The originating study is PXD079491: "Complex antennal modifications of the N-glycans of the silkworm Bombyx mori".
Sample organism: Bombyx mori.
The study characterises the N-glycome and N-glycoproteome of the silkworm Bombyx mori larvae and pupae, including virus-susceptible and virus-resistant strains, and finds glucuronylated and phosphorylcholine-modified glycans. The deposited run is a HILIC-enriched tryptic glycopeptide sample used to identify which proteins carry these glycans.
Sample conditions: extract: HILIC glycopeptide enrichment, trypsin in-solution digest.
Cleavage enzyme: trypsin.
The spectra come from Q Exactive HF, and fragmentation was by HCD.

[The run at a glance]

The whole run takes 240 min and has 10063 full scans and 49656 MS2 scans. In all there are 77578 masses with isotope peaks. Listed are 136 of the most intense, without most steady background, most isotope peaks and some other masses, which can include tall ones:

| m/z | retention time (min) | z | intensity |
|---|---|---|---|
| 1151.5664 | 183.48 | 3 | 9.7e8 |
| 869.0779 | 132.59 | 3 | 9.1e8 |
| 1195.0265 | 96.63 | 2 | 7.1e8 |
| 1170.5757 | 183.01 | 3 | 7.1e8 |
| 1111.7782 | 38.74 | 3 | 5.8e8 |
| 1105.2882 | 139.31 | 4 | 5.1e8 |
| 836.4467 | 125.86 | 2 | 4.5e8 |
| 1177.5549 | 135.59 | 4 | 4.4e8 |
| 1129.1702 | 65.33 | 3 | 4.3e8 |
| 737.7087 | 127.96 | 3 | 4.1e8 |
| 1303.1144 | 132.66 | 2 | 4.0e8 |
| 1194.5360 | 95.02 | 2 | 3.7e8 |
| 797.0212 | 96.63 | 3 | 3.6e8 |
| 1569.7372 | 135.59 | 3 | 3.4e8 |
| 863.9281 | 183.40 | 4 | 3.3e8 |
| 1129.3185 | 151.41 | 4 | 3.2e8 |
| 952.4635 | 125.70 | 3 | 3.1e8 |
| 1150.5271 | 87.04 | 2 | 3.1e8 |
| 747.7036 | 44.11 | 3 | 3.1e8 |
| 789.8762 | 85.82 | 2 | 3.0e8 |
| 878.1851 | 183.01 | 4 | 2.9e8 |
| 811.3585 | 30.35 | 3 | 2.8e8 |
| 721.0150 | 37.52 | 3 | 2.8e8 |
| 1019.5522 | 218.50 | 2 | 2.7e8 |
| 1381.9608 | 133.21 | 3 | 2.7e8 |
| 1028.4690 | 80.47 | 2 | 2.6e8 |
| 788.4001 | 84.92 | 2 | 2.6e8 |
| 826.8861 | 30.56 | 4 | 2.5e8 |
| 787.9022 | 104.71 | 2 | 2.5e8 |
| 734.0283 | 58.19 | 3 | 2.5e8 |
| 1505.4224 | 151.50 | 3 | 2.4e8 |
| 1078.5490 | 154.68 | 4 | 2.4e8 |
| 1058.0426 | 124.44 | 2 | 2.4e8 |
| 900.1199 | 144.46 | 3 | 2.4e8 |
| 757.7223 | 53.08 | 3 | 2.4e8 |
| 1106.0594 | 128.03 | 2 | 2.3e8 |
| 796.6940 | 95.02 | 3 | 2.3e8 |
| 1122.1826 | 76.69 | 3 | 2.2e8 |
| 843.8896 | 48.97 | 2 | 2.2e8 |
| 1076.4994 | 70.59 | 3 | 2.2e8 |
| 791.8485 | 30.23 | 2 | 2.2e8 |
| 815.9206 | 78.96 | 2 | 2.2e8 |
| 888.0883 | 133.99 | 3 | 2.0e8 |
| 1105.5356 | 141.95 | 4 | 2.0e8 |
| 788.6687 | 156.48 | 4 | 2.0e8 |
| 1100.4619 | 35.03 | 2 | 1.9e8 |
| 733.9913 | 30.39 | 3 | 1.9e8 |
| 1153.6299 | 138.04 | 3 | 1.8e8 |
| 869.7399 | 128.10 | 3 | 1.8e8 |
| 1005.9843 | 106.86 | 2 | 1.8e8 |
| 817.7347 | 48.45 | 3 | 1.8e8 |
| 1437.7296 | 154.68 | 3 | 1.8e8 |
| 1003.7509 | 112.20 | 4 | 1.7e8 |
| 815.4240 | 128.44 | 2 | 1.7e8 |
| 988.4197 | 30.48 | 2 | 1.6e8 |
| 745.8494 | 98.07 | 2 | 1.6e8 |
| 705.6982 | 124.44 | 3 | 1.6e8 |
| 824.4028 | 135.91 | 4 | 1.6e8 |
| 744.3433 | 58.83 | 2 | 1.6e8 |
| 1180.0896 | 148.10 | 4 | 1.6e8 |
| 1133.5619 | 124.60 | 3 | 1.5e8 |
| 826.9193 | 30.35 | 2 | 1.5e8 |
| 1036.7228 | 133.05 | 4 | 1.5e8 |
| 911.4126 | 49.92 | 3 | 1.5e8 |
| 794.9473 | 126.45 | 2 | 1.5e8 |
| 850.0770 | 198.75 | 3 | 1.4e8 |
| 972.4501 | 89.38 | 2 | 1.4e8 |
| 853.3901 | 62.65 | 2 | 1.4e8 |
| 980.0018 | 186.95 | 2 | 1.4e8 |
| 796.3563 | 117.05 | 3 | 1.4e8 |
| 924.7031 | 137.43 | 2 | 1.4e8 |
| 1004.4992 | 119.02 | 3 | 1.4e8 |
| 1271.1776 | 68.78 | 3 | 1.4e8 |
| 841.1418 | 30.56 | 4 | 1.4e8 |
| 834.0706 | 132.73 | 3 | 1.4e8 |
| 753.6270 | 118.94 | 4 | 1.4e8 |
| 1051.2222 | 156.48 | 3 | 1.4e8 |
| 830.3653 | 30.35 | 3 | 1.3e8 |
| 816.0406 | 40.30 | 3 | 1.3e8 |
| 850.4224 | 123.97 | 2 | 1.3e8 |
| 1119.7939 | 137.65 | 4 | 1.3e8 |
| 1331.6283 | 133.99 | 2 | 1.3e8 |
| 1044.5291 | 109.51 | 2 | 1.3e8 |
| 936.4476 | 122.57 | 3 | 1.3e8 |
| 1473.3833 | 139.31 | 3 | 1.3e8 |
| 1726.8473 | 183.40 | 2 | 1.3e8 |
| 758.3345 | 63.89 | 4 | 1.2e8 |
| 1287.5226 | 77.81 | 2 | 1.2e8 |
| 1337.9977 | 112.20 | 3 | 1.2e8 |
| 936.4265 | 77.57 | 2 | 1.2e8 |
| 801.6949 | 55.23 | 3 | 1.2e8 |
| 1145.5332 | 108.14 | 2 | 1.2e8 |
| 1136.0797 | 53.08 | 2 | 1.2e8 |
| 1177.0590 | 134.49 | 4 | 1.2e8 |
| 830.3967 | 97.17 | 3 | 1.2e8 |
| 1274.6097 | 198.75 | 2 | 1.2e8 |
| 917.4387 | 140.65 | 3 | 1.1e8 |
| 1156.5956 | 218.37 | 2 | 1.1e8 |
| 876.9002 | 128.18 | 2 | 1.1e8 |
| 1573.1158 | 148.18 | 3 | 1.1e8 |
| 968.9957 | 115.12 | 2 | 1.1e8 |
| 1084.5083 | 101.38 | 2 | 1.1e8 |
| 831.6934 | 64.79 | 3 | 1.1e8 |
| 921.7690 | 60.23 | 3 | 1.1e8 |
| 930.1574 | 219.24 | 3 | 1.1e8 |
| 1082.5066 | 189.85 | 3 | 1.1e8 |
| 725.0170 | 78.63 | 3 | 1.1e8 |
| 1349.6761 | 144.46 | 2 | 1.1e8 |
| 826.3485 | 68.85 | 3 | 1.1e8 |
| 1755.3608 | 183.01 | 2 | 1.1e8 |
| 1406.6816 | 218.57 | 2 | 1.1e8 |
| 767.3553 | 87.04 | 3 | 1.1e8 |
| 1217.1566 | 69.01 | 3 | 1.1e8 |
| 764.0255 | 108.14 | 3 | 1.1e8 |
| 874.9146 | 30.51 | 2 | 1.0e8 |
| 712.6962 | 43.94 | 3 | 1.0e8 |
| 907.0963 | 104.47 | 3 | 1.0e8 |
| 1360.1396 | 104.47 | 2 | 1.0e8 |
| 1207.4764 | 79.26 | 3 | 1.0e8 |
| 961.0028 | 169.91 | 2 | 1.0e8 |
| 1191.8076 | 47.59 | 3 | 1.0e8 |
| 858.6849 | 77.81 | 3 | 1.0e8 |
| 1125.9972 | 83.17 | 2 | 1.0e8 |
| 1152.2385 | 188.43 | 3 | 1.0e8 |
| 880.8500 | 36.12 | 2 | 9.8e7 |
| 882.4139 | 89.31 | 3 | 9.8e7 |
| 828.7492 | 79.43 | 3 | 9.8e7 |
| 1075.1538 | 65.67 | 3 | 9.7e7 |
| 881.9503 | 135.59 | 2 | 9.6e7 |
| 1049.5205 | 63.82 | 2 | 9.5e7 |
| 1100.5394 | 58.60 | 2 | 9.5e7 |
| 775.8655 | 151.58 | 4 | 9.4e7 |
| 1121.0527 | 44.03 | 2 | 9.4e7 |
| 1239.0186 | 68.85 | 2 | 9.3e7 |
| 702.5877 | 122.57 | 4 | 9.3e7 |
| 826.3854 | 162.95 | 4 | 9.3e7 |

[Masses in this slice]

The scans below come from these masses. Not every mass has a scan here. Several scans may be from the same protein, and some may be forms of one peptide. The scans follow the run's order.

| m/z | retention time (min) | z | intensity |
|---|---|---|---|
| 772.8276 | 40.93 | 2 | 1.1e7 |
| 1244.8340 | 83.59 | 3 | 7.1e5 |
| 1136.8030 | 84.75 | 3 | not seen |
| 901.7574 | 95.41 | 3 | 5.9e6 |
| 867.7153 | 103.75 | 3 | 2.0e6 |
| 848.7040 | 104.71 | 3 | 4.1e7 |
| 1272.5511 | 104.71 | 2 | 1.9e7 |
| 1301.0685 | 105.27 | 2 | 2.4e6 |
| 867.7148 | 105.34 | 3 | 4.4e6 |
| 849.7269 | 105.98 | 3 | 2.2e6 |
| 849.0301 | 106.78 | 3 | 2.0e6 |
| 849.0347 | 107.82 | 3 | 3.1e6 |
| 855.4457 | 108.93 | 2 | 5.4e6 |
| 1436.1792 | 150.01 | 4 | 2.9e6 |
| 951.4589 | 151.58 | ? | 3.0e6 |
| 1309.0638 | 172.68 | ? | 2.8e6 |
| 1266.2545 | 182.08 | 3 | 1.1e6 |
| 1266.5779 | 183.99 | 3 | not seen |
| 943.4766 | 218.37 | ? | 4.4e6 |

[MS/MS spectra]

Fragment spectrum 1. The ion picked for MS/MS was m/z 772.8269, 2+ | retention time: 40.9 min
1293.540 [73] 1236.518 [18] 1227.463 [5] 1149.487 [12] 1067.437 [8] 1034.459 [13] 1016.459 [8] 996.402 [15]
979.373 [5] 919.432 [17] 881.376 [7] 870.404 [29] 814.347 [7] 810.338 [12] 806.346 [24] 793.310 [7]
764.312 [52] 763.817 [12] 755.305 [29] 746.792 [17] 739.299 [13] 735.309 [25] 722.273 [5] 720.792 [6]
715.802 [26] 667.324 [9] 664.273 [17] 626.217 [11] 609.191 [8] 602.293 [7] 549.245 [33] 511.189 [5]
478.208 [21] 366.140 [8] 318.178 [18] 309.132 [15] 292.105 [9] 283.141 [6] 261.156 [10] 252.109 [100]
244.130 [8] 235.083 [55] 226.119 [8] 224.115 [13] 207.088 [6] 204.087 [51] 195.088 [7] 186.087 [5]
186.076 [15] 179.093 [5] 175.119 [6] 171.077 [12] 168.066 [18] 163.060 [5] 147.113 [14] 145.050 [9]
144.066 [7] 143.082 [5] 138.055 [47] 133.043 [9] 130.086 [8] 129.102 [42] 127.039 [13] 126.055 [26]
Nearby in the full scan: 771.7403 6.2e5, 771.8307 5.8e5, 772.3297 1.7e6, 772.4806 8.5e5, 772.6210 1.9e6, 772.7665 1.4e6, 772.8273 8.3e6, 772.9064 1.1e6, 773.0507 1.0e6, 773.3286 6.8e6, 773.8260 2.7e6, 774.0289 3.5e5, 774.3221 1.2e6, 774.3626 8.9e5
Assignments: 129.102 y1-H2O, 130.086 y1-NH3, 133.043 immonium C(cam), 143.082 AA internal, 147.113 y1, 195.088 HG internal, 224.115 a2, 235.083 b2-NH3, 244.130 y2-NH3, 252.109 b2, 261.156 y2, 292.105 b3-NH3, 309.132 b3, 318.178 y3, 478.208 y4, 511.189 b5, 549.245 y5, 609.191 b6-NH3, 626.217 b6, 664.273 y6, 715.802 y14²⁺, 722.273 b7-NH3, 735.309 y7, 739.299 b7, 763.817 p-H2O²⁺, 764.312 p-NH3²⁺, 793.310 b8-NH3, 806.346 y8, 810.338 b8, 881.376 b9, 919.432 y9, 979.373 b10-NH3, 996.402 b10, 1034.459 y10, 1067.437 b11, 1149.487 y11, 1227.463 b12, 1236.518 y12, 1293.540 y13
Assignment: NHGSDDLAADAC(+57.02)GNK
Confidence: high
Close rivals: none
Source protein: Gamma-interferon-inducible lysosomal thiol reductase (A0A8R1WJK2)

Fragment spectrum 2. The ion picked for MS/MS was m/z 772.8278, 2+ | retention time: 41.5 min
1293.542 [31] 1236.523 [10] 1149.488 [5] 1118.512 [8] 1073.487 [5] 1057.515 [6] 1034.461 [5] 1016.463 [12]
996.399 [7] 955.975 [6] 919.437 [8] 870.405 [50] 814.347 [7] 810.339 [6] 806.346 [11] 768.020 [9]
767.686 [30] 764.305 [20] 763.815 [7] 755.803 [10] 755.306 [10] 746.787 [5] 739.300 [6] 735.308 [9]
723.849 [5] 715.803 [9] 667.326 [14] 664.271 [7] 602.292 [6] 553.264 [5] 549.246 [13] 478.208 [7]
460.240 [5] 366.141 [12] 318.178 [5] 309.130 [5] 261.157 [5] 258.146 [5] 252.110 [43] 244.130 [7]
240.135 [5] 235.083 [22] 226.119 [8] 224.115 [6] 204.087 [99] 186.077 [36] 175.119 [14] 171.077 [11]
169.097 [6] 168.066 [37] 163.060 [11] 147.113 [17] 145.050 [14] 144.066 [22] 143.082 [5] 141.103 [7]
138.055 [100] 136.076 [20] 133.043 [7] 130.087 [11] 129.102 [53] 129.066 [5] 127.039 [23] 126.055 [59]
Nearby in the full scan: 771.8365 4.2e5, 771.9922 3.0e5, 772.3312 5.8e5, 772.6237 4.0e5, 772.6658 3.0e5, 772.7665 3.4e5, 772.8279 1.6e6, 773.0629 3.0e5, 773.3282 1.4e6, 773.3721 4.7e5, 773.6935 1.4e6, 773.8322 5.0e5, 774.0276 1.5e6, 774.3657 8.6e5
The same precursor as scan 1. The peaks in common include that scan's y7, y8, y9, y10, y11, y12, y13 and y14²⁺.
Assignments: 129.102 y1-H2O, 130.087 y1-NH3, 133.043 immonium C(cam), 147.113 y1, 224.115 a2, 235.083 b2-NH3, 244.130 y2-NH3, 252.110 b2, 261.157 y2, 309.130 b3, 318.178 y3, 478.208 y4, 549.246 y5, 664.271 y6, 715.803 y14²⁺, 735.308 y7, 739.300 b7, 763.815 p-H2O²⁺, 764.305 p-NH3²⁺, 806.346 y8, 810.339 b8, 919.437 y9, 996.399 b10, 1034.461 y10, 1149.488 y11, 1236.523 y12, 1293.542 y13
Assignment: NHGSDDLAADAC(+57.02)GNK
Confidence: high
Close rivals: none
Source protein: Gamma-interferon-inducible lysosomal thiol reductase (A0A8R1WJK2)

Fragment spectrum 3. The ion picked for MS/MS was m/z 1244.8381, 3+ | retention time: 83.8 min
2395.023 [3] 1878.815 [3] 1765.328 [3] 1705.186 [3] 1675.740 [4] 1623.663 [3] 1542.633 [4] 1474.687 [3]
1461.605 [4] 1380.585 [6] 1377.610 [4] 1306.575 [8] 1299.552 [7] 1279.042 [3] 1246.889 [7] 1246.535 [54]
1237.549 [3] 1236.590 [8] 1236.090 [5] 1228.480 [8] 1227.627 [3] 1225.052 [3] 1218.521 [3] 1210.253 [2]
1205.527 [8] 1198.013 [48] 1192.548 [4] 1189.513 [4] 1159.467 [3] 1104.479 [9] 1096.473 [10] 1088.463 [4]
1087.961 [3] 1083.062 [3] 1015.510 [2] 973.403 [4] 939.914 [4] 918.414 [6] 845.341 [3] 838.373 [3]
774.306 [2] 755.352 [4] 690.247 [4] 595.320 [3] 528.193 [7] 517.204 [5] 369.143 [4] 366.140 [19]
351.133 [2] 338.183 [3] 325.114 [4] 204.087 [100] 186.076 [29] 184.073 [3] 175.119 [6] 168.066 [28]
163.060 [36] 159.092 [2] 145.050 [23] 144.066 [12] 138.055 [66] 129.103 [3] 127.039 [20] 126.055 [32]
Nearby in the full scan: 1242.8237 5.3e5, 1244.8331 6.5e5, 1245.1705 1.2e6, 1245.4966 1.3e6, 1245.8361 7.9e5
Assignments: 138.055 ox HexNAc fragment, 144.066 ox HexNAc fragment, 159.092 immonium W, 168.066 ox HexNAc-2H2O, 175.119 y1, 186.076 ox HexNAc-H2O, 204.087 ox HexNAc, 338.183 y2, 366.140 ox HexHexNAc, 517.204 b5, 528.193 ox Hex2HexNAc, 595.320 y5, 755.352 y6, 838.373 y15²⁺, 918.414 y7, 1088.463 b11, 1096.473 Y0²⁺, 1104.479 y9, 1198.013 Y1²⁺, 1205.527 y10, 1299.552 Y2²⁺, 1306.575 y11, 1377.610 y12, 1380.585 Y3²⁺, 1461.605 Y4²⁺, 1542.633 Y5²⁺, 1675.740 y15, 2395.023 Y1
Assignment: WSGGEPSNATTGEYC(+57.02)GSIYR carrying about 1541 Da of N-glycan of unsettled composition
Confidence: fairly high
Close rivals: none
Source protein: C-type lectin domain-containing protein (A0A8R2AJ94)

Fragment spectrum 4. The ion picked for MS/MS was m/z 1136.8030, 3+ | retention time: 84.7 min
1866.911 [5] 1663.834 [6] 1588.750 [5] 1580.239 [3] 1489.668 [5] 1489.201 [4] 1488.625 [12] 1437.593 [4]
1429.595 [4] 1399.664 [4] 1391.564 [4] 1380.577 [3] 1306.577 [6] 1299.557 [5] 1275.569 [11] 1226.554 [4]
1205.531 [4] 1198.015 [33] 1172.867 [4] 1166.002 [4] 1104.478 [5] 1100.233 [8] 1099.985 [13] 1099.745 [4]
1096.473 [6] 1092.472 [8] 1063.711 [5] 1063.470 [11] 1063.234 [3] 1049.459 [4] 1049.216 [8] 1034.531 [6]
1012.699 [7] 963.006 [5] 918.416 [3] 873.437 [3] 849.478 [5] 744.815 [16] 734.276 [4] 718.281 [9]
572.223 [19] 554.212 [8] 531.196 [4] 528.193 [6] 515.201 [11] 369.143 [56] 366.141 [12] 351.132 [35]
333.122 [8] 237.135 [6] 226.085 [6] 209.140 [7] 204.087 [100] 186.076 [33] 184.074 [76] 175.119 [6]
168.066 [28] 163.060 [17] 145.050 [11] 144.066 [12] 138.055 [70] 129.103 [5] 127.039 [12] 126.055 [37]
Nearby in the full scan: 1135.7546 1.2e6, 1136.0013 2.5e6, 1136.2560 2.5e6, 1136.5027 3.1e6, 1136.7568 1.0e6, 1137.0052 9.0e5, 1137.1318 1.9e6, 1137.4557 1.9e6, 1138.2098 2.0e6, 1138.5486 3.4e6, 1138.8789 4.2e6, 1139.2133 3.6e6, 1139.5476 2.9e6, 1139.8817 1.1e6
Assignments: 138.055 ox HexNAc fragment, 144.066 ox HexNAc fragment, 168.066 ox HexNAc-2H2O, 175.119 y1, 186.076 ox HexNAc-H2O, 204.087 ox HexNAc, 366.141 ox HexHexNAc, 528.193 ox Hex2HexNAc, 918.416 y7, 1096.473 Y0²⁺, 1104.478 y9, 1198.015 Y1²⁺, 1205.531 y10, 1299.557 Y2²⁺, 1306.577 y11, 1380.577 Y3²⁺, 1437.593 b14
Assignment: WSGGEPSNATTGEYC(+57.02)GSIYR carrying about 1216 Da of N-glycan of unsettled composition
Confidence: fairly high
Close rivals: none
Source protein: C-type lectin domain-containing protein (A0A8R2AJ94)

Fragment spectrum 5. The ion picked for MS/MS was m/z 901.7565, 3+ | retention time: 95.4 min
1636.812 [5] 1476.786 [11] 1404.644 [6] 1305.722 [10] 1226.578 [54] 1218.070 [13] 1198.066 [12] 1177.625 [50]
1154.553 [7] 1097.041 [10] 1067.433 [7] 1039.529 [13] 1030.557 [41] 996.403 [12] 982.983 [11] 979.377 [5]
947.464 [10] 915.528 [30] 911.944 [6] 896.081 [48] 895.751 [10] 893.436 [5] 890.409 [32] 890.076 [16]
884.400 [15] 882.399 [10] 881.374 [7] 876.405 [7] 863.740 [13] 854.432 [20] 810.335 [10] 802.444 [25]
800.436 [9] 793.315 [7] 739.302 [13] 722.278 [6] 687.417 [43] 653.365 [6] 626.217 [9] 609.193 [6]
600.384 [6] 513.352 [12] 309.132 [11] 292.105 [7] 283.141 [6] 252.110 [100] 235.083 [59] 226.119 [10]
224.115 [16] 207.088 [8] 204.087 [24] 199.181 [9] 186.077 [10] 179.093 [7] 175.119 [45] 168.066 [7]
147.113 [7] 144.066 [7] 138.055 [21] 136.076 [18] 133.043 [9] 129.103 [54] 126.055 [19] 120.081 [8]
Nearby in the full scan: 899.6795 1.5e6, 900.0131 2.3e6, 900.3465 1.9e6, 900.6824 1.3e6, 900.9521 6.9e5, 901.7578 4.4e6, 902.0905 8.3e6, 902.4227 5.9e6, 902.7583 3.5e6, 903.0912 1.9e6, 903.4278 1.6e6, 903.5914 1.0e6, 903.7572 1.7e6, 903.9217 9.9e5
Against scan 2, this peptide measures about 1158.61 Da heavier. Recurring here: that scan's b2, b3, b7, b8 and b10. Shifted by that mass: that scan's y1 to 1305.722 (y11 here), y3 to 1476.786 (y13 here), y4 to 1636.812 (y14 here).
Assignments: 120.081 immonium F, 133.043 immonium C(cam), 175.119 y1, 224.115 a2, 235.083 b2-NH3, 252.110 b2, 292.105 b3-NH3, 309.132 b3, 513.352 y4, 600.384 y5, 609.193 b6-NH3, 626.217 b6, 653.365 y11²⁺, 687.417 y6, 722.278 b7-NH3, 739.302 b7, 793.315 b8-NH3, 802.444 y7, 810.335 b8, 854.432 y15²⁺, 863.740 y24³⁺, 881.374 b9, 895.751 p-H2O³⁺, 896.081 p-NH3³⁺, 911.944 y16²⁺, 915.528 y8, 947.464 y17²⁺, 979.377 b10-NH3, 982.983 y18²⁺, 996.403 b10, 1030.557 y9, 1039.529 y19²⁺, 1067.433 b11, 1097.041 y20²⁺, 1154.553 y21²⁺, 1177.625 y10, 1198.066 y22²⁺, 1218.070 y23-NH3²⁺, 1226.578 y23²⁺, 1305.722 y11, 1476.786 y13, 1636.812 y14
Assignment: NHGSDDLAADAC(+57.02)GNKFDIDSSPIKR
Confidence: high
Close rivals: none
Source protein: Gamma-interferon-inducible lysosomal thiol reductase (A0A8R1WJK2)

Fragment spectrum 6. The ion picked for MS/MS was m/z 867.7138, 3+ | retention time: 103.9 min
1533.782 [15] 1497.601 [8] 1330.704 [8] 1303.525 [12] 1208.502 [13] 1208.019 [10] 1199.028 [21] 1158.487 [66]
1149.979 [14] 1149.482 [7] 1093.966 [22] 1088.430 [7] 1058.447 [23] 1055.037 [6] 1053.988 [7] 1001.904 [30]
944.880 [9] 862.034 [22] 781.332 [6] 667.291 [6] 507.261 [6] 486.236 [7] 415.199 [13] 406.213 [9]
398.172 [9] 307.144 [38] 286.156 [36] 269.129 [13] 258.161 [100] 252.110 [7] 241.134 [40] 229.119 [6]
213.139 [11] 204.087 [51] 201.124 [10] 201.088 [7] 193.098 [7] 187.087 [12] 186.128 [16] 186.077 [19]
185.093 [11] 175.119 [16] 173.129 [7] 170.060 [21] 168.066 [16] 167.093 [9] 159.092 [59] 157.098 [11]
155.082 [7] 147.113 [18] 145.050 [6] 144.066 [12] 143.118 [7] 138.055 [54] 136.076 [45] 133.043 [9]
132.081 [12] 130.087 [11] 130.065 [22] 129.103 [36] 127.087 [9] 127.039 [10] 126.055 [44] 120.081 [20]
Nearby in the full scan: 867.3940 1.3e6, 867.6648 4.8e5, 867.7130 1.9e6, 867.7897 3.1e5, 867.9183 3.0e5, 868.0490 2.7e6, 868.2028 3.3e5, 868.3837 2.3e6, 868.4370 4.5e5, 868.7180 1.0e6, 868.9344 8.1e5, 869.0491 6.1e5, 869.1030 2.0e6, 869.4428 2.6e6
Assignments: 120.081 immonium F, 129.103 y1-H2O, 130.087 y1-NH3, 133.043 immonium C(cam), 136.076 immonium Y, 147.113 y1, 159.092 immonium W, 173.129 TV-CO internal, 201.088 EA internal, 201.124 TV internal, 229.119 VE internal, 258.161 a2, 286.156 b2, 307.144 y2, 406.213 y3, 415.199 b3, 486.236 b4, 507.261 y4, 667.291 y5, 781.332 y6, 862.034 p-NH3³⁺, 944.880 y14²⁺, 1001.904 y15²⁺, 1058.447 y16²⁺, 1088.430 y8, 1093.966 y17²⁺, 1149.482 y18-H2O²⁺, 1149.979 y18-NH3²⁺, 1158.487 y18²⁺, 1208.019 y19²⁺, 1303.525 y10, 1497.601 y11
Assignment: WVEALNNNYH(+57.02)SQC(+57.02)FNC(+57.02)TVC(+57.02)K
Confidence: fairly high
Close rivals: none
Source protein: PDZ and LIM domain protein Zasp (A0A8R2R3L2)

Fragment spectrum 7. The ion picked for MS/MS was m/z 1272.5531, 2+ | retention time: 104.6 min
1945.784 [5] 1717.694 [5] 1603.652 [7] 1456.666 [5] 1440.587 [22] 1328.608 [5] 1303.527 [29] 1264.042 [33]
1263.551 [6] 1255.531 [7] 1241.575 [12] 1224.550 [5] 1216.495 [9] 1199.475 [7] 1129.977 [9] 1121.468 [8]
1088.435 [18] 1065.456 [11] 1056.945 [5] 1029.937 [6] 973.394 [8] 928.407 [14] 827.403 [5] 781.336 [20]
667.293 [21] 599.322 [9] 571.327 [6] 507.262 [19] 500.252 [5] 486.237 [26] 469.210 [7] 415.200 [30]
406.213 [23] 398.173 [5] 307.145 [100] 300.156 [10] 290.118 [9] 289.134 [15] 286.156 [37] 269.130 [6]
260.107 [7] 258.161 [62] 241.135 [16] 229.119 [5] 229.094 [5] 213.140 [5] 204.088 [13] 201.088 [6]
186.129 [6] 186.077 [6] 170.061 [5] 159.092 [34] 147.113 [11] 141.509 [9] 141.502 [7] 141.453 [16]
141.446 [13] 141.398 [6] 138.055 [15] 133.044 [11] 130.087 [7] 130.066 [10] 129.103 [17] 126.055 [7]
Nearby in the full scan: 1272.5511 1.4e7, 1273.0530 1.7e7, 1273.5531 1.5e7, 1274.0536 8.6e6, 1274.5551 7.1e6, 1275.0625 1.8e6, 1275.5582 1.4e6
Against scan 6, the neutral mass is about 57.03 Da lighter. Recurring here: scan 6's y1, y2, y3, y4, y5, y6, y8 and y10. Shifted by that mass, divided by the ion's charge: that scan's y11 to 1440.587, y15²⁺ to 973.394, y16²⁺ to 1029.937, y17²⁺ to 1065.456, y18²⁺ to 1129.977.
Assignments: 129.103 y1-H2O, 130.087 y1-NH3, 133.044 immonium C(cam), 147.113 y1, 159.092 immonium W, 201.088 EA internal, 229.094 NN internal, 229.119 VE internal, 258.161 a2, 260.107 VC(+57.02) internal, 286.156 b2, 289.134 y2-H2O, 290.118 y2-NH3, 300.156 VEA internal, 307.145 y2, 406.213 y3, 415.200 b3, 486.237 b4, 507.262 y4, 571.327 a5, 599.322 b5, 667.293 y5, 781.336 y6, 827.403 b7, 928.407 y7, 973.394 y15²⁺, 1029.937 y16²⁺, 1056.945 y17-NH3²⁺, 1065.456 y17²⁺, 1088.435 y8, 1121.468 y18-NH3²⁺, 1129.977 y18²⁺, 1216.495 y9, 1224.550 b10-NH3, 1241.575 b10, 1263.551 p-H2O²⁺, 1264.042 p-NH3²⁺, 1303.527 y10, 1328.608 b11, 1440.587 y11, 1456.666 b12, 1603.652 y12, 1717.694 y13, 1945.784 y15
Assignment: WVEALNNNYHSQC(+57.02)FNC(+57.02)TVC(+57.02)K
Confidence: high
Close rivals: none
Source protein: PDZ and LIM domain protein Zasp (A0A8R2R3L2)

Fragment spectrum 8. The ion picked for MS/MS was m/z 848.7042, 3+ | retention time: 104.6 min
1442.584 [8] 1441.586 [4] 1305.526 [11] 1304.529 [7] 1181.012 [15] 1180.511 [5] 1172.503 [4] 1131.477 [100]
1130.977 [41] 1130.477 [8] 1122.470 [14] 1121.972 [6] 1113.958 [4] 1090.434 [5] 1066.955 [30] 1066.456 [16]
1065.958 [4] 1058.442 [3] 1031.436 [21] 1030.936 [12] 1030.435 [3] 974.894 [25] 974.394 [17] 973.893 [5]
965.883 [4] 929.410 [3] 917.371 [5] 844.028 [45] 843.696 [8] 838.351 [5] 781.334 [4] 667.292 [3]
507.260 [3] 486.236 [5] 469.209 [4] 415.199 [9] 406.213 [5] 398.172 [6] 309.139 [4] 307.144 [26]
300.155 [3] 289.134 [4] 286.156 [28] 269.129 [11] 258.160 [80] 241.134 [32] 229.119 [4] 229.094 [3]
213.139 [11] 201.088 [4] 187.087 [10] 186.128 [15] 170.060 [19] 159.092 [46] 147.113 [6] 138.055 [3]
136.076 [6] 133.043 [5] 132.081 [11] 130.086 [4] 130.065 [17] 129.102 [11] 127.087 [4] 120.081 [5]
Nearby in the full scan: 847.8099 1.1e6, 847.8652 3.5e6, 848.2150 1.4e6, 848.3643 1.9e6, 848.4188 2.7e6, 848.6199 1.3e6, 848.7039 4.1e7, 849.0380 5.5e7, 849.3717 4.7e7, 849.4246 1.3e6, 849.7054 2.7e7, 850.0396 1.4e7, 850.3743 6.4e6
The same neutral mass as scan 7, in a different charge state and at about the same time. The peaks in common include scan 7's b3, b4, y1, y2, y3, y4, y5 and y6.
Assignments: 120.081 immonium F, 129.102 y1-H2O, 130.086 y1-NH3, 133.043 immonium C(cam), 136.076 immonium Y, 147.113 y1, 159.092 immonium W, 258.160 a2, 286.156 b2, 289.134 y2-H2O, 300.155 VEA internal, 307.144 y2, 406.213 y3, 415.199 b3, 486.236 b4, 507.260 y4, 667.292 y5, 781.334 y6
Assignment: WVEALNNNYHSQC(+57.02)FNC(+57.02)TVC(+57.02)K
Confidence: fairly high
Close rivals: none
Source protein: PDZ and LIM domain protein Zasp (A0A8R2R3L2)

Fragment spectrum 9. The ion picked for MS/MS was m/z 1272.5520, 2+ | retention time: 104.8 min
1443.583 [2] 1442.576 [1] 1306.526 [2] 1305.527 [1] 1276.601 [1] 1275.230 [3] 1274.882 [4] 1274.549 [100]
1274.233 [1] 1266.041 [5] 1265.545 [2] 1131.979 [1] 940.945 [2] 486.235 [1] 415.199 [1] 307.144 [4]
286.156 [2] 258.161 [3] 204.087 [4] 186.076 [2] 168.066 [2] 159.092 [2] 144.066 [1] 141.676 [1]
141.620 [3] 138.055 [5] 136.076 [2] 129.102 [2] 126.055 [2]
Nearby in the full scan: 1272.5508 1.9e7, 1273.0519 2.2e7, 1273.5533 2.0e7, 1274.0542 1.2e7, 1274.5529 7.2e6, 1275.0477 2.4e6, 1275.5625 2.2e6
The same neutral mass as scan 8, at another charge and at about the same time. Recurring here: scan 8's b2, b3, b4 and y2.
Assignments: 129.102 y1-H2O, 136.076 immonium Y, 159.092 immonium W, 258.161 a2, 286.156 b2, 307.144 y2, 415.199 b3, 486.235 b4
Assignment: WVEALNNNYHSQC(+57.02)FNC(+57.02)TVC(+57.02)K
Confidence: low
Close rivals: none
Source protein: PDZ and LIM domain protein Zasp (A0A8R2R3L2), if the peptide is right

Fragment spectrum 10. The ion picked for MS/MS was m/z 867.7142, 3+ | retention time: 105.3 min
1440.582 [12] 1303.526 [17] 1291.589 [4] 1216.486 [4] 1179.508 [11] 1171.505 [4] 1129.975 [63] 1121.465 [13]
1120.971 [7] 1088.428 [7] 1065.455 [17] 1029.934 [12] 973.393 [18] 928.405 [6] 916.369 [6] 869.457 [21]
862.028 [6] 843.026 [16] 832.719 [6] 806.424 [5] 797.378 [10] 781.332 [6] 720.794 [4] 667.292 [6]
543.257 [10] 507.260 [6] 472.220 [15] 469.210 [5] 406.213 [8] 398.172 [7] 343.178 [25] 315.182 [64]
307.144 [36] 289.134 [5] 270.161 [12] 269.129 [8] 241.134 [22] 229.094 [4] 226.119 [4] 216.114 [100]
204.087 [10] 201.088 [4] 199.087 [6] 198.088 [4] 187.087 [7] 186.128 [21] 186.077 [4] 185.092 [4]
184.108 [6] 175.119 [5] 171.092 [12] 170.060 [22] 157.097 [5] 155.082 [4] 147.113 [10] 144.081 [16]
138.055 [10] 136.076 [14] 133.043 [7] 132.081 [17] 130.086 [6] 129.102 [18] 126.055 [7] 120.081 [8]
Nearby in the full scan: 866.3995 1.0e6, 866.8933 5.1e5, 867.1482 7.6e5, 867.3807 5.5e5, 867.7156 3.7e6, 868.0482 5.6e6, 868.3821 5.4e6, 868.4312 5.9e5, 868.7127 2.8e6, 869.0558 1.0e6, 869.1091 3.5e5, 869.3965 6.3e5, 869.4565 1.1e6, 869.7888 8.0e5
Same precursor as scan 6. A modification may sit on another residue here, which would move the fragments between the two sites. Shared peaks include that scan's y1, y2, y3, y4, y5, y6, y8 and y10.
Assignments: 120.081 immonium F, 129.102 y1-H2O, 130.086 y1-NH3, 133.043 immonium C(cam), 136.076 immonium Y, 147.113 y1, 201.088 EA internal, 216.114 a1, 229.094 NN internal, 289.134 y2-H2O, 307.144 y2, 315.182 a2, 343.178 b2, 406.213 y3, 472.220 b3, 507.260 y4, 543.257 b4, 667.292 y5, 720.794 y11²⁺, 781.332 y6, 862.028 p-NH3³⁺, 916.369 y14²⁺, 928.405 y7, 973.393 y15²⁺, 1029.934 y16²⁺, 1065.455 y17²⁺, 1088.428 y8, 1120.971 y18-H2O²⁺, 1121.465 y18-NH3²⁺, 1129.975 y18²⁺, 1179.508 y19²⁺, 1216.486 y9, 1303.526 y10, 1440.582 y11
Assignment: (+57.02)-WVEALNNNYHSQC(+57.02)FNC(+57.02)TVC(+57.02)K
Confidence: low
Close rivals: none
Source protein: PDZ and LIM domain protein Zasp (A0A8R2R3L2), if the peptide is right

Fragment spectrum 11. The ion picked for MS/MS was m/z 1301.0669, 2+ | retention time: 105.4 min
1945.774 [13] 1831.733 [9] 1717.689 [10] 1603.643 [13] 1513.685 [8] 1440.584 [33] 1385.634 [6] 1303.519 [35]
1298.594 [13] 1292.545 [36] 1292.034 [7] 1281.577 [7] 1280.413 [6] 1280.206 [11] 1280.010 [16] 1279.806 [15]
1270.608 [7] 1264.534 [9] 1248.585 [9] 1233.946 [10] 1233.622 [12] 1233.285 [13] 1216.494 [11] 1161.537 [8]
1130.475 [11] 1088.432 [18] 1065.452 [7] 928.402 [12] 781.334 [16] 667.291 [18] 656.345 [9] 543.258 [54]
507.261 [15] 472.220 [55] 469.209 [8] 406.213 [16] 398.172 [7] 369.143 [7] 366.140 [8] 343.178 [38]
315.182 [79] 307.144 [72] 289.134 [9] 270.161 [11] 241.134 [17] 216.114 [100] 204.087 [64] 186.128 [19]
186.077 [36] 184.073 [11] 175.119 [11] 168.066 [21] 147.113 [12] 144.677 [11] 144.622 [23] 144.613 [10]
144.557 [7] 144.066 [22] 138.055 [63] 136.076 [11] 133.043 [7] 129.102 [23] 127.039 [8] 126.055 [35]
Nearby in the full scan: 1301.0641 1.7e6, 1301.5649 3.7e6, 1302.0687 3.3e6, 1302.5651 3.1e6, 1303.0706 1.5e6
The same neutral mass as scan 6, at another charge. A modification may sit on another residue here, which would move the fragments between the two sites. Recurring here: that scan's y1, y2, y3, y4, y5, y6, y8 and y10.
Assignments: 129.102 y1-H2O, 133.043 immonium C(cam), 136.076 immonium Y, 147.113 y1, 216.114 a1, 289.134 y2-H2O, 307.144 y2, 315.182 a2, 343.178 b2, 406.213 y3, 472.220 b3, 507.261 y4, 543.258 b4, 656.345 b5, 667.291 y5, 781.334 y6, 928.402 y7, 1065.452 y17²⁺, 1088.432 y8, 1161.537 b9, 1216.494 y9, 1281.577 b10-NH3, 1292.545 p-NH3²⁺, 1298.594 b10, 1303.519 y10, 1385.634 b11, 1440.584 y11, 1513.685 b12, 1603.643 y12, 1717.689 y13, 1831.733 y14, 1945.774 y15
Assignment: (+57.02)-WVEALNNNYHSQC(+57.02)FNC(+57.02)TVC(+57.02)K
Confidence: medium
Close rivals: none
Source protein: PDZ and LIM domain protein Zasp (A0A8R2R3L2), if the peptide is right

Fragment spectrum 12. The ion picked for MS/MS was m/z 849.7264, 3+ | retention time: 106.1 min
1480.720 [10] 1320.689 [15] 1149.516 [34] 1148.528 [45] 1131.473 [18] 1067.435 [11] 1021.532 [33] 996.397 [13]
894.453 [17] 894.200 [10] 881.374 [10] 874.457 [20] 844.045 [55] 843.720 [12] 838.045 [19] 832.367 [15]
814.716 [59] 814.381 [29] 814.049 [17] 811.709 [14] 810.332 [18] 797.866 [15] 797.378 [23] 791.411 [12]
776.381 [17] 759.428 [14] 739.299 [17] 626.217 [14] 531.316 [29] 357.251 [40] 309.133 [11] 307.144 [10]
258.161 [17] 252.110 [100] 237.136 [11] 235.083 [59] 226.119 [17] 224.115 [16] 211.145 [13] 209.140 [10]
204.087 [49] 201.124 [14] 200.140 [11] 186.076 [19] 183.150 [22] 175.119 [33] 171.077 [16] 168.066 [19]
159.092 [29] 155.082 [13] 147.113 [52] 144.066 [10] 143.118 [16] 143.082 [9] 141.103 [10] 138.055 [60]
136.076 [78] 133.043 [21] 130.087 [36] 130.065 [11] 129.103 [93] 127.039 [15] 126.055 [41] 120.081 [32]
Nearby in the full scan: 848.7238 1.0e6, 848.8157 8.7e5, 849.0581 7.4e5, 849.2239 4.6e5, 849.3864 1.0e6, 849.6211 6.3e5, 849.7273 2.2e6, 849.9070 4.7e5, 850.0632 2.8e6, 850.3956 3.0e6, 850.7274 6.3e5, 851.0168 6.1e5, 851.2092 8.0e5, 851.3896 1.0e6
Compared with scan 5, the neutral mass is about 156.09 Da lighter. Shared peaks include that scan's b2, b3, b6, b7, b8, b9, b10 and b11. Moved by the same mass: that scan's y6 to 531.316 (y5 here), y8 to 759.428 (y7 here), y9 to 874.457 (y8 here), y10 to 1021.532 (y9 here), y13 to 1320.689 (y12 here).
Assignments: 120.081 immonium F, 129.103 y1-H2O, 130.087 y1-NH3, 133.043 immonium C(cam), 143.082 AA internal, 147.113 y1, 183.150 PI-CO internal, 211.145 PI internal, 224.115 a2, 235.083 b2-NH3, 252.110 b2, 309.133 b3, 357.251 y3, 531.316 y5, 626.217 b6, 739.299 b7, 759.428 y7, 776.381 y14²⁺, 810.332 b8, 811.709 y23³⁺, 843.720 p-H2O³⁺, 844.045 p-NH3³⁺, 874.457 y8, 881.374 b9, 996.397 b10, 1021.532 y9, 1067.435 b11, 1148.528 y22²⁺, 1320.689 y12, 1480.720 y13
Assignment: NHGSDDLAADAC(+57.02)GNKFDIDSSPIK
Confidence: high
Close rivals: none
Source protein: Gamma-interferon-inducible lysosomal thiol reductase (A0A8R1WJK2)

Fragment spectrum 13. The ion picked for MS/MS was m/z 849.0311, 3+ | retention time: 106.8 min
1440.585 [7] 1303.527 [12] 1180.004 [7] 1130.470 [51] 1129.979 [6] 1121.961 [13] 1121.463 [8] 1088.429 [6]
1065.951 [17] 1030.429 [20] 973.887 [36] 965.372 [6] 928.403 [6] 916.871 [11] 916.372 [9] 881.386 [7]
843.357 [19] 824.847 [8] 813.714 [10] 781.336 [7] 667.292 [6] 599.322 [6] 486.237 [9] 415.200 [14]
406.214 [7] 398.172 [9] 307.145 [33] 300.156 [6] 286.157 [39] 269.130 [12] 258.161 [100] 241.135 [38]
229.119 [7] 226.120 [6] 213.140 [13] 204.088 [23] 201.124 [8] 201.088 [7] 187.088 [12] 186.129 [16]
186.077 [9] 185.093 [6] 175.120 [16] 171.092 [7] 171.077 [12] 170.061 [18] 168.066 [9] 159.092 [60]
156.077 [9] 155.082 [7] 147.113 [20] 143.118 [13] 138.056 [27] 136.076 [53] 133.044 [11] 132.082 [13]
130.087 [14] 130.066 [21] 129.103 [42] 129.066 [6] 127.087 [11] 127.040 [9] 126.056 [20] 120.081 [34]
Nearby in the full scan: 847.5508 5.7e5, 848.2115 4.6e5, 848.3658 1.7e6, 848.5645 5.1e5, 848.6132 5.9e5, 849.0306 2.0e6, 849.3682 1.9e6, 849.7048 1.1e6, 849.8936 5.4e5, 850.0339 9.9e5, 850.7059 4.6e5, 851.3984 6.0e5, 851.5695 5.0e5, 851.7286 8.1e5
Relative to scan 7, the neutral mass is about 0.98 Da heavier. Recurring here: that scan's y2, y3, y5, y6, y7, y8, y10 and y11. Moved by the same mass, divided by the ion's charge: scan 7's y15²⁺ to 973.887, y16²⁺ to 1030.429, y17²⁺ to 1065.951, y18²⁺ to 1130.470.
Assignments: 120.081 immonium F, 129.103 y1-H2O, 130.087 y1-NH3, 133.044 immonium C(cam), 136.076 immonium Y, 147.113 y1, 159.092 immonium W, 201.088 EA internal, 201.124 TV internal, 229.119 VE internal, 258.161 a2, 286.157 b2, 300.156 VEA internal, 307.145 y2, 406.214 y3, 415.200 b3, 486.237 b4, 599.322 b5, 667.292 y5, 781.336 y6, 843.357 p-NH3³⁺, 916.372 y14²⁺, 916.871 y14²⁺ M+1, 928.403 y7, 965.372 y15-NH3²⁺, 973.887 y15²⁺, 1030.429 y16²⁺, 1065.951 y17²⁺, 1088.429 y8, 1121.463 y18-H2O²⁺, 1121.961 y18-NH3²⁺, 1130.470 y18²⁺, 1180.004 y19²⁺, 1303.527 y10, 1440.585 y11
Assignment: WVEALN(+0.98)NNYHSQC(+57.02)FNC(+57.02)TVC(+57.02)K
Confidence: low
Close rivals: WVEALNN(+0.98)NYHSQC(+57.02)FNC(+57.02)TVC(+57.02)K (very low); WVEALNNN(+0.98)YHSQC(+57.02)FNC(+57.02)TVC(+57.02)K (very low)
These differ only in where the modification sits.
Source protein: PDZ and LIM domain protein Zasp (A0A8R2R3L2)

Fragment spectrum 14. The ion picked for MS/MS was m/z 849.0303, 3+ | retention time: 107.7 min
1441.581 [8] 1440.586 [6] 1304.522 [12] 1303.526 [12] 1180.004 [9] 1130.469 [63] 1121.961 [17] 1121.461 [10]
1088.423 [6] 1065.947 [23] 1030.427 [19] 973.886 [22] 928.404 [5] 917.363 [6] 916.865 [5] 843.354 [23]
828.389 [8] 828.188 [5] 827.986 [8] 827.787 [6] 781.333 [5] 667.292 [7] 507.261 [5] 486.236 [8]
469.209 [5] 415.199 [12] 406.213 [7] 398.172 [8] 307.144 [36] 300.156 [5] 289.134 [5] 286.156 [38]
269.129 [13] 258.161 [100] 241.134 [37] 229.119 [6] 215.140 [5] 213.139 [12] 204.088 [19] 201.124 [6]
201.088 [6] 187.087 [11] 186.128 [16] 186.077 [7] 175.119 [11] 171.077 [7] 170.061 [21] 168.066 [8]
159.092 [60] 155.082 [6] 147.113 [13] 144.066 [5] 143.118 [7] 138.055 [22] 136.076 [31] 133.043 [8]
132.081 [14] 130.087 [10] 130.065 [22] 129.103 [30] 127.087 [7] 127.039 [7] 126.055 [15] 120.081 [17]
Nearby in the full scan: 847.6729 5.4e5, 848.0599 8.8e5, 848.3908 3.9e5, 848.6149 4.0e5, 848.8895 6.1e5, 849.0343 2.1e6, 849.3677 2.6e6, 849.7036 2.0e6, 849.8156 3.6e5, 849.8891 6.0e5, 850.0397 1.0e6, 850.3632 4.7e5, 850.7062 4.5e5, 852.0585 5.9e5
Compared with scan 7, this peptide measures about 0.98 Da heavier. Shared peaks include scan 7's y2, y3, y4, y5, y6, y7, y10 and y11. Moved by the same mass, divided by the ion's charge: scan 7's b7 to 828.389, y15²⁺ to 973.886, y16²⁺ to 1030.427, y17²⁺ to 1065.947, y18²⁺ to 1130.469.
Assignments: 120.081 immonium F, 129.103 y1-H2O, 130.087 y1-NH3, 133.043 immonium C(cam), 136.076 immonium Y, 147.113 y1, 159.092 immonium W, 201.088 EA internal, 201.124 TV internal, 229.119 VE internal, 258.161 a2, 286.156 b2, 289.134 y2-H2O, 300.156 VEA internal, 307.144 y2, 406.213 y3, 415.199 b3, 486.236 b4, 507.261 y4, 667.292 y5, 781.333 y6, 828.389 b7, 843.354 p-NH3³⁺, 916.865 y14²⁺, 917.363 y14²⁺ M+1, 928.404 y7, 973.886 y15²⁺, 1030.427 y16²⁺, 1065.947 y17²⁺, 1121.461 y18-H2O²⁺, 1121.961 y18-NH3²⁺, 1130.469 y18²⁺, 1180.004 y19²⁺, 1303.526 y10, 1304.522 y10 M+1, 1440.586 y11, 1441.581 y11 M+1
Assignment: WVEALNN(+0.98)NYHSQC(+57.02)FNC(+57.02)TVC(+57.02)K
Confidence: medium
Close rivals: WVEALNNN(+0.98)YHSQC(+57.02)FNC(+57.02)TVC(+57.02)K (very low)
These differ only in where the modification sits.
Source protein: PDZ and LIM domain protein Zasp (A0A8R2R3L2)

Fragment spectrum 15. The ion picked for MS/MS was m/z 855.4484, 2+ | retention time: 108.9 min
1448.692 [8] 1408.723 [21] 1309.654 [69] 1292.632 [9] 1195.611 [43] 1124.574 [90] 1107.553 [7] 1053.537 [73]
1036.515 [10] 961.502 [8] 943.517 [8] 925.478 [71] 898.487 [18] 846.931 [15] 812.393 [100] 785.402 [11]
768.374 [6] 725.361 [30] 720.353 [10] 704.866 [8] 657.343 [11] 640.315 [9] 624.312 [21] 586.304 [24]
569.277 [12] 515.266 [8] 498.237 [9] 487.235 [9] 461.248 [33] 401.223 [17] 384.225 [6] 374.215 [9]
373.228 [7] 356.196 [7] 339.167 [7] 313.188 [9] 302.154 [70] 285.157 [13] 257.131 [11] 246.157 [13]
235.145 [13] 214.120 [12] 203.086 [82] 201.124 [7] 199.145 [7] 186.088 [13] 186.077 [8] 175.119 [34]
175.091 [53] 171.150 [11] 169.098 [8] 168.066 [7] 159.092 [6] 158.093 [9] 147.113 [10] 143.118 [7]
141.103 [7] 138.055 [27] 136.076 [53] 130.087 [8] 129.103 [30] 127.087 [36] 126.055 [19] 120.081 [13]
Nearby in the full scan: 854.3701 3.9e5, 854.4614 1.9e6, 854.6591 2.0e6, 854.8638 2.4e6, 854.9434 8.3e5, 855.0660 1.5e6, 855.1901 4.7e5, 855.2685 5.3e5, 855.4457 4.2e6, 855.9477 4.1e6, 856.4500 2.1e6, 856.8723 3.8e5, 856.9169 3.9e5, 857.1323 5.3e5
Assignments: 136.076 immonium Y, 158.093 y1-NH3, 171.150 VV-CO internal, 175.091 a2, 175.119 y1, 186.088 NA internal, 199.145 VV internal, 201.124 LS internal, 203.086 b2, 214.120 VN internal, 246.157 y2, 285.157 VNA internal, 302.154 b3, 313.188 VVN internal, 356.196 VNAA internal, 373.228 a4, 374.215 y3, 384.225 VVNA internal, 401.223 b4, 461.248 y4, 498.237 b5-NH3, 515.266 b5, 569.277 b6-NH3, 586.304 b6, 624.312 y5, 640.315 b7-NH3, 657.343 b7, 704.866 y13²⁺, 725.361 y6, 768.374 b8-NH3, 785.402 b8, 812.393 y7, 846.931 p-NH3²⁺, 898.487 b9, 925.478 y8, 1036.515 y9-NH3, 1053.537 y9, 1107.553 y10-NH3, 1124.574 y10, 1195.611 y11, 1292.632 y12-NH3, 1309.654 y12, 1408.723 y13
Assignment: AMVVNAAQLSTYSQAR
Confidence: high
Close rivals: none
Source protein: Mitochondrial 2-oxoglutarate/malate carrier protein (101740913, A0A8R2AL72)

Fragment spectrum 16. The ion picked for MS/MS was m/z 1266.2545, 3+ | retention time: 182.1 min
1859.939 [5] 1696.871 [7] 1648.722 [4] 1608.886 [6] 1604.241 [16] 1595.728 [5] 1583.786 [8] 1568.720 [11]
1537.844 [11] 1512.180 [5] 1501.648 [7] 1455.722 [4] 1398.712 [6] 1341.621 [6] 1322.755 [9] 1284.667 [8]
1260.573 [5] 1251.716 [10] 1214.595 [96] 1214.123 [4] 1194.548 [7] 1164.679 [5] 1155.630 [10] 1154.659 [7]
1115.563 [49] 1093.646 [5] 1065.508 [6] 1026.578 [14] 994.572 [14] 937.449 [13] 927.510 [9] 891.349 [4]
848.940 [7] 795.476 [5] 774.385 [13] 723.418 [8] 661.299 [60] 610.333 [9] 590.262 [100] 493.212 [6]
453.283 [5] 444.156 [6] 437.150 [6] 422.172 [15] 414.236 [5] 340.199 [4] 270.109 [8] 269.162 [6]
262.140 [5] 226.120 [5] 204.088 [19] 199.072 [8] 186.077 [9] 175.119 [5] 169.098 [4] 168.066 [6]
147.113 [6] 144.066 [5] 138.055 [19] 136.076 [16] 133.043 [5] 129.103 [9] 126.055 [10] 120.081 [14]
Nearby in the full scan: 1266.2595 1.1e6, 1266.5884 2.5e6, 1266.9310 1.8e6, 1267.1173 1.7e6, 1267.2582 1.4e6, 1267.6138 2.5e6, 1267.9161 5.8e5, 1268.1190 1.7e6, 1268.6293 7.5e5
Assignments: 120.081 immonium F, 129.103 y1-H2O, 133.043 immonium C(cam), 136.076 immonium Y, 147.113 y1, 169.098 AP internal, 175.119 b3-H2O²⁺, 262.140 y2, 422.172 y3, 437.150 C(+57.02)EF internal, 444.156 PAC(+57.02)D internal, 493.212 y4, 590.262 y5, 610.333 b5, 661.299 y6, 723.418 b6, 774.385 y7, 848.940 b15²⁺, 927.510 b8, 937.449 y8, 1026.578 b9, 1065.508 y9, 1155.630 b10, 1194.548 y10, 1260.573 p-NH3³⁺, 1284.667 b11, 1341.621 y11, 1398.712 b12, 1455.722 b13, 1501.648 y12, 1512.180 b24²⁺, 1568.720 b25²⁺, 1583.786 b14, 1595.728 b26-NH3²⁺, 1604.241 b26²⁺, 1648.722 y13, 1696.871 b15, 1859.939 b16
Assignment: RPLQDIGFVEENGQLYC(+57.02)EFC(+57.02)FEQYIAPAC(+57.02)DK
Confidence: high
Close rivals: none
Source protein: PDZ and LIM domain protein Zasp (A0A8R2R3L2)

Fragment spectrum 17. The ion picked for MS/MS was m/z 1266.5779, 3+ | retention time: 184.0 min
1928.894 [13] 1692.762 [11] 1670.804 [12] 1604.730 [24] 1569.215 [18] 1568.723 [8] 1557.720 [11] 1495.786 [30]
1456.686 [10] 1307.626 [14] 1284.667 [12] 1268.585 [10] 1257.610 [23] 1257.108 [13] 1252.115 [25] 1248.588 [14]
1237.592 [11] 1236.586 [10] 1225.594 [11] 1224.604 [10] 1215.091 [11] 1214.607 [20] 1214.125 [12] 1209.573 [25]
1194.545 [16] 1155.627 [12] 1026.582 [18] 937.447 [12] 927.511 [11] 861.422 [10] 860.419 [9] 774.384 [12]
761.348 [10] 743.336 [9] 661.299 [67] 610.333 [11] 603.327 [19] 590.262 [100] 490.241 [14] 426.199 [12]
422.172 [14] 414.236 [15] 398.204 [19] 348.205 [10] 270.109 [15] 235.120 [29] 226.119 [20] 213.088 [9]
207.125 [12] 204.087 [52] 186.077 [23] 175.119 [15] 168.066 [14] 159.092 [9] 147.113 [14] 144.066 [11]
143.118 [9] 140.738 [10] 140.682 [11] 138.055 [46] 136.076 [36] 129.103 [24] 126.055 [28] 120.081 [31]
Compared with scan 16, this peptide measures about 0.97 Da heavier. Shared peaks include scan 16's b11, y1, y3, y5, y6, y7, y8 and y10. Shifted by that mass, divided by the ion's charge: that scan's b25²⁺ to 1569.215, b26²⁺ to 1604.730.
Assignments: 120.081 immonium F, 129.103 y1-H2O, 136.076 immonium Y, 147.113 y1, 175.119 b3-H2O²⁺, 422.172 y3, 590.262 y5, 610.333 b5, 661.299 y6, 774.384 y7, 927.511 b8, 937.447 y8, 1026.582 b9, 1155.627 b10, 1194.545 y10, 1284.667 b11, 1569.215 b25²⁺, 1604.730 b26²⁺
Assignment: RPLQDIGFVEEN(+0.98)GQLYC(+57.02)EFC(+57.02)FEQYIAPAC(+57.02)DK
Confidence: medium
Close rivals: RPLQDIGFVEENGQLYC(+57.02)EFC(+57.02)FEQYIAPAC(+57.02)DK picked at isotope +1 (very low)
A deamidated peptide is hard to tell from a heavier isotope of the unmodified one.
Source protein: PDZ and LIM domain protein Zasp (A0A8R2R3L2), if the peptide is right

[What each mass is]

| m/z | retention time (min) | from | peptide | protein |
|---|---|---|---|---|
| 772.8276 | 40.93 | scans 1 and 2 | NHGSDDLAADAC(+57.02)GNK | Gamma-interferon-inducible lysosomal thiol reductase (A0A8R1WJK2) |
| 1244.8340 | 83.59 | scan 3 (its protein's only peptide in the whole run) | WSGGEPSNATTGEYC(+57.02)GSIYR plus an N-glycan near 1541 Da; its composition is open | C-type lectin domain-containing protein (A0A8R2AJ94) (rests on one peptide) |
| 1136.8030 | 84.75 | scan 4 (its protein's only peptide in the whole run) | WSGGEPSNATTGEYC(+57.02)GSIYR with an N-glycan of about 1216 Da, composition not settled | C-type lectin domain-containing protein (A0A8R2AJ94) (rests on one peptide) |
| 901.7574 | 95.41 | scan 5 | NHGSDDLAADAC(+57.02)GNKFDIDSSPIKR | Gamma-interferon-inducible lysosomal thiol reductase (A0A8R1WJK2) |
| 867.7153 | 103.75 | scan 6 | WVEALNNNYH(+57.02)SQC(+57.02)FNC(+57.02)TVC(+57.02)K | PDZ and LIM domain protein Zasp (A0A8R2R3L2) |
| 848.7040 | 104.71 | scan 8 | WVEALNNNYHSQC(+57.02)FNC(+57.02)TVC(+57.02)K | PDZ and LIM domain protein Zasp (A0A8R2R3L2) |
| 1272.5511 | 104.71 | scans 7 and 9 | WVEALNNNYHSQC(+57.02)FNC(+57.02)TVC(+57.02)K | PDZ and LIM domain protein Zasp (A0A8R2R3L2) |
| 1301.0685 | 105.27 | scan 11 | (+57.02)-WVEALNNNYHSQC(+57.02)FNC(+57.02)TVC(+57.02)K (uncertain) | PDZ and LIM domain protein Zasp (A0A8R2R3L2), if the peptide is right |
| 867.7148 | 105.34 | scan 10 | (+57.02)-WVEALNNNYHSQC(+57.02)FNC(+57.02)TVC(+57.02)K (uncertain) | PDZ and LIM domain protein Zasp (A0A8R2R3L2), if the peptide is right |
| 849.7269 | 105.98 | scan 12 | NHGSDDLAADAC(+57.02)GNKFDIDSSPIK | Gamma-interferon-inducible lysosomal thiol reductase (A0A8R1WJK2) |
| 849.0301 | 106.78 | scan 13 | WVEALN(+0.98)NNYHSQC(+57.02)FNC(+57.02)TVC(+57.02)K (site uncertain) | PDZ and LIM domain protein Zasp (A0A8R2R3L2) |
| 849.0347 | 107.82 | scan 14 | WVEALNN(+0.98)NYHSQC(+57.02)FNC(+57.02)TVC(+57.02)K (site uncertain) | PDZ and LIM domain protein Zasp (A0A8R2R3L2) |
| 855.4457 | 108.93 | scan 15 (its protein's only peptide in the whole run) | AMVVNAAQLSTYSQAR | Mitochondrial 2-oxoglutarate/malate carrier protein (A0A8R2AL72) (rests on one peptide) |
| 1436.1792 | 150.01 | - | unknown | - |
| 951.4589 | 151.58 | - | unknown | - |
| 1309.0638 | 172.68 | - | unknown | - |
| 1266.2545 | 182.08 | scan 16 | RPLQDIGFVEENGQLYC(+57.02)EFC(+57.02)FEQYIAPAC(+57.02)DK | PDZ and LIM domain protein Zasp (A0A8R2R3L2) |
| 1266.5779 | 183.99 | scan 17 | RPLQDIGFVEEN(+0.98)GQLYC(+57.02)EFC(+57.02)FEQYIAPAC(+57.02)DK (uncertain) | PDZ and LIM domain protein Zasp (A0A8R2R3L2), if the peptide is right |
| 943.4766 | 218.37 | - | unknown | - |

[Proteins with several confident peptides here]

- Scans 1, 2, 5 and 12: 3 peptides of Gamma-interferon-inducible lysosomal thiol reductase (A0A8R1WJK2). These scans cover residues 151-175 of its 241 residues.
- Scans 6, 7, 8, 13, 14 and 16: 2 peptides of PDZ and LIM domain protein Zasp (A0A8R2R3L2). These scans cover residues 2014-2044 and 2114-2133 of its 2155 residues. Scans 9, 10, 11 and 17 may belong here too.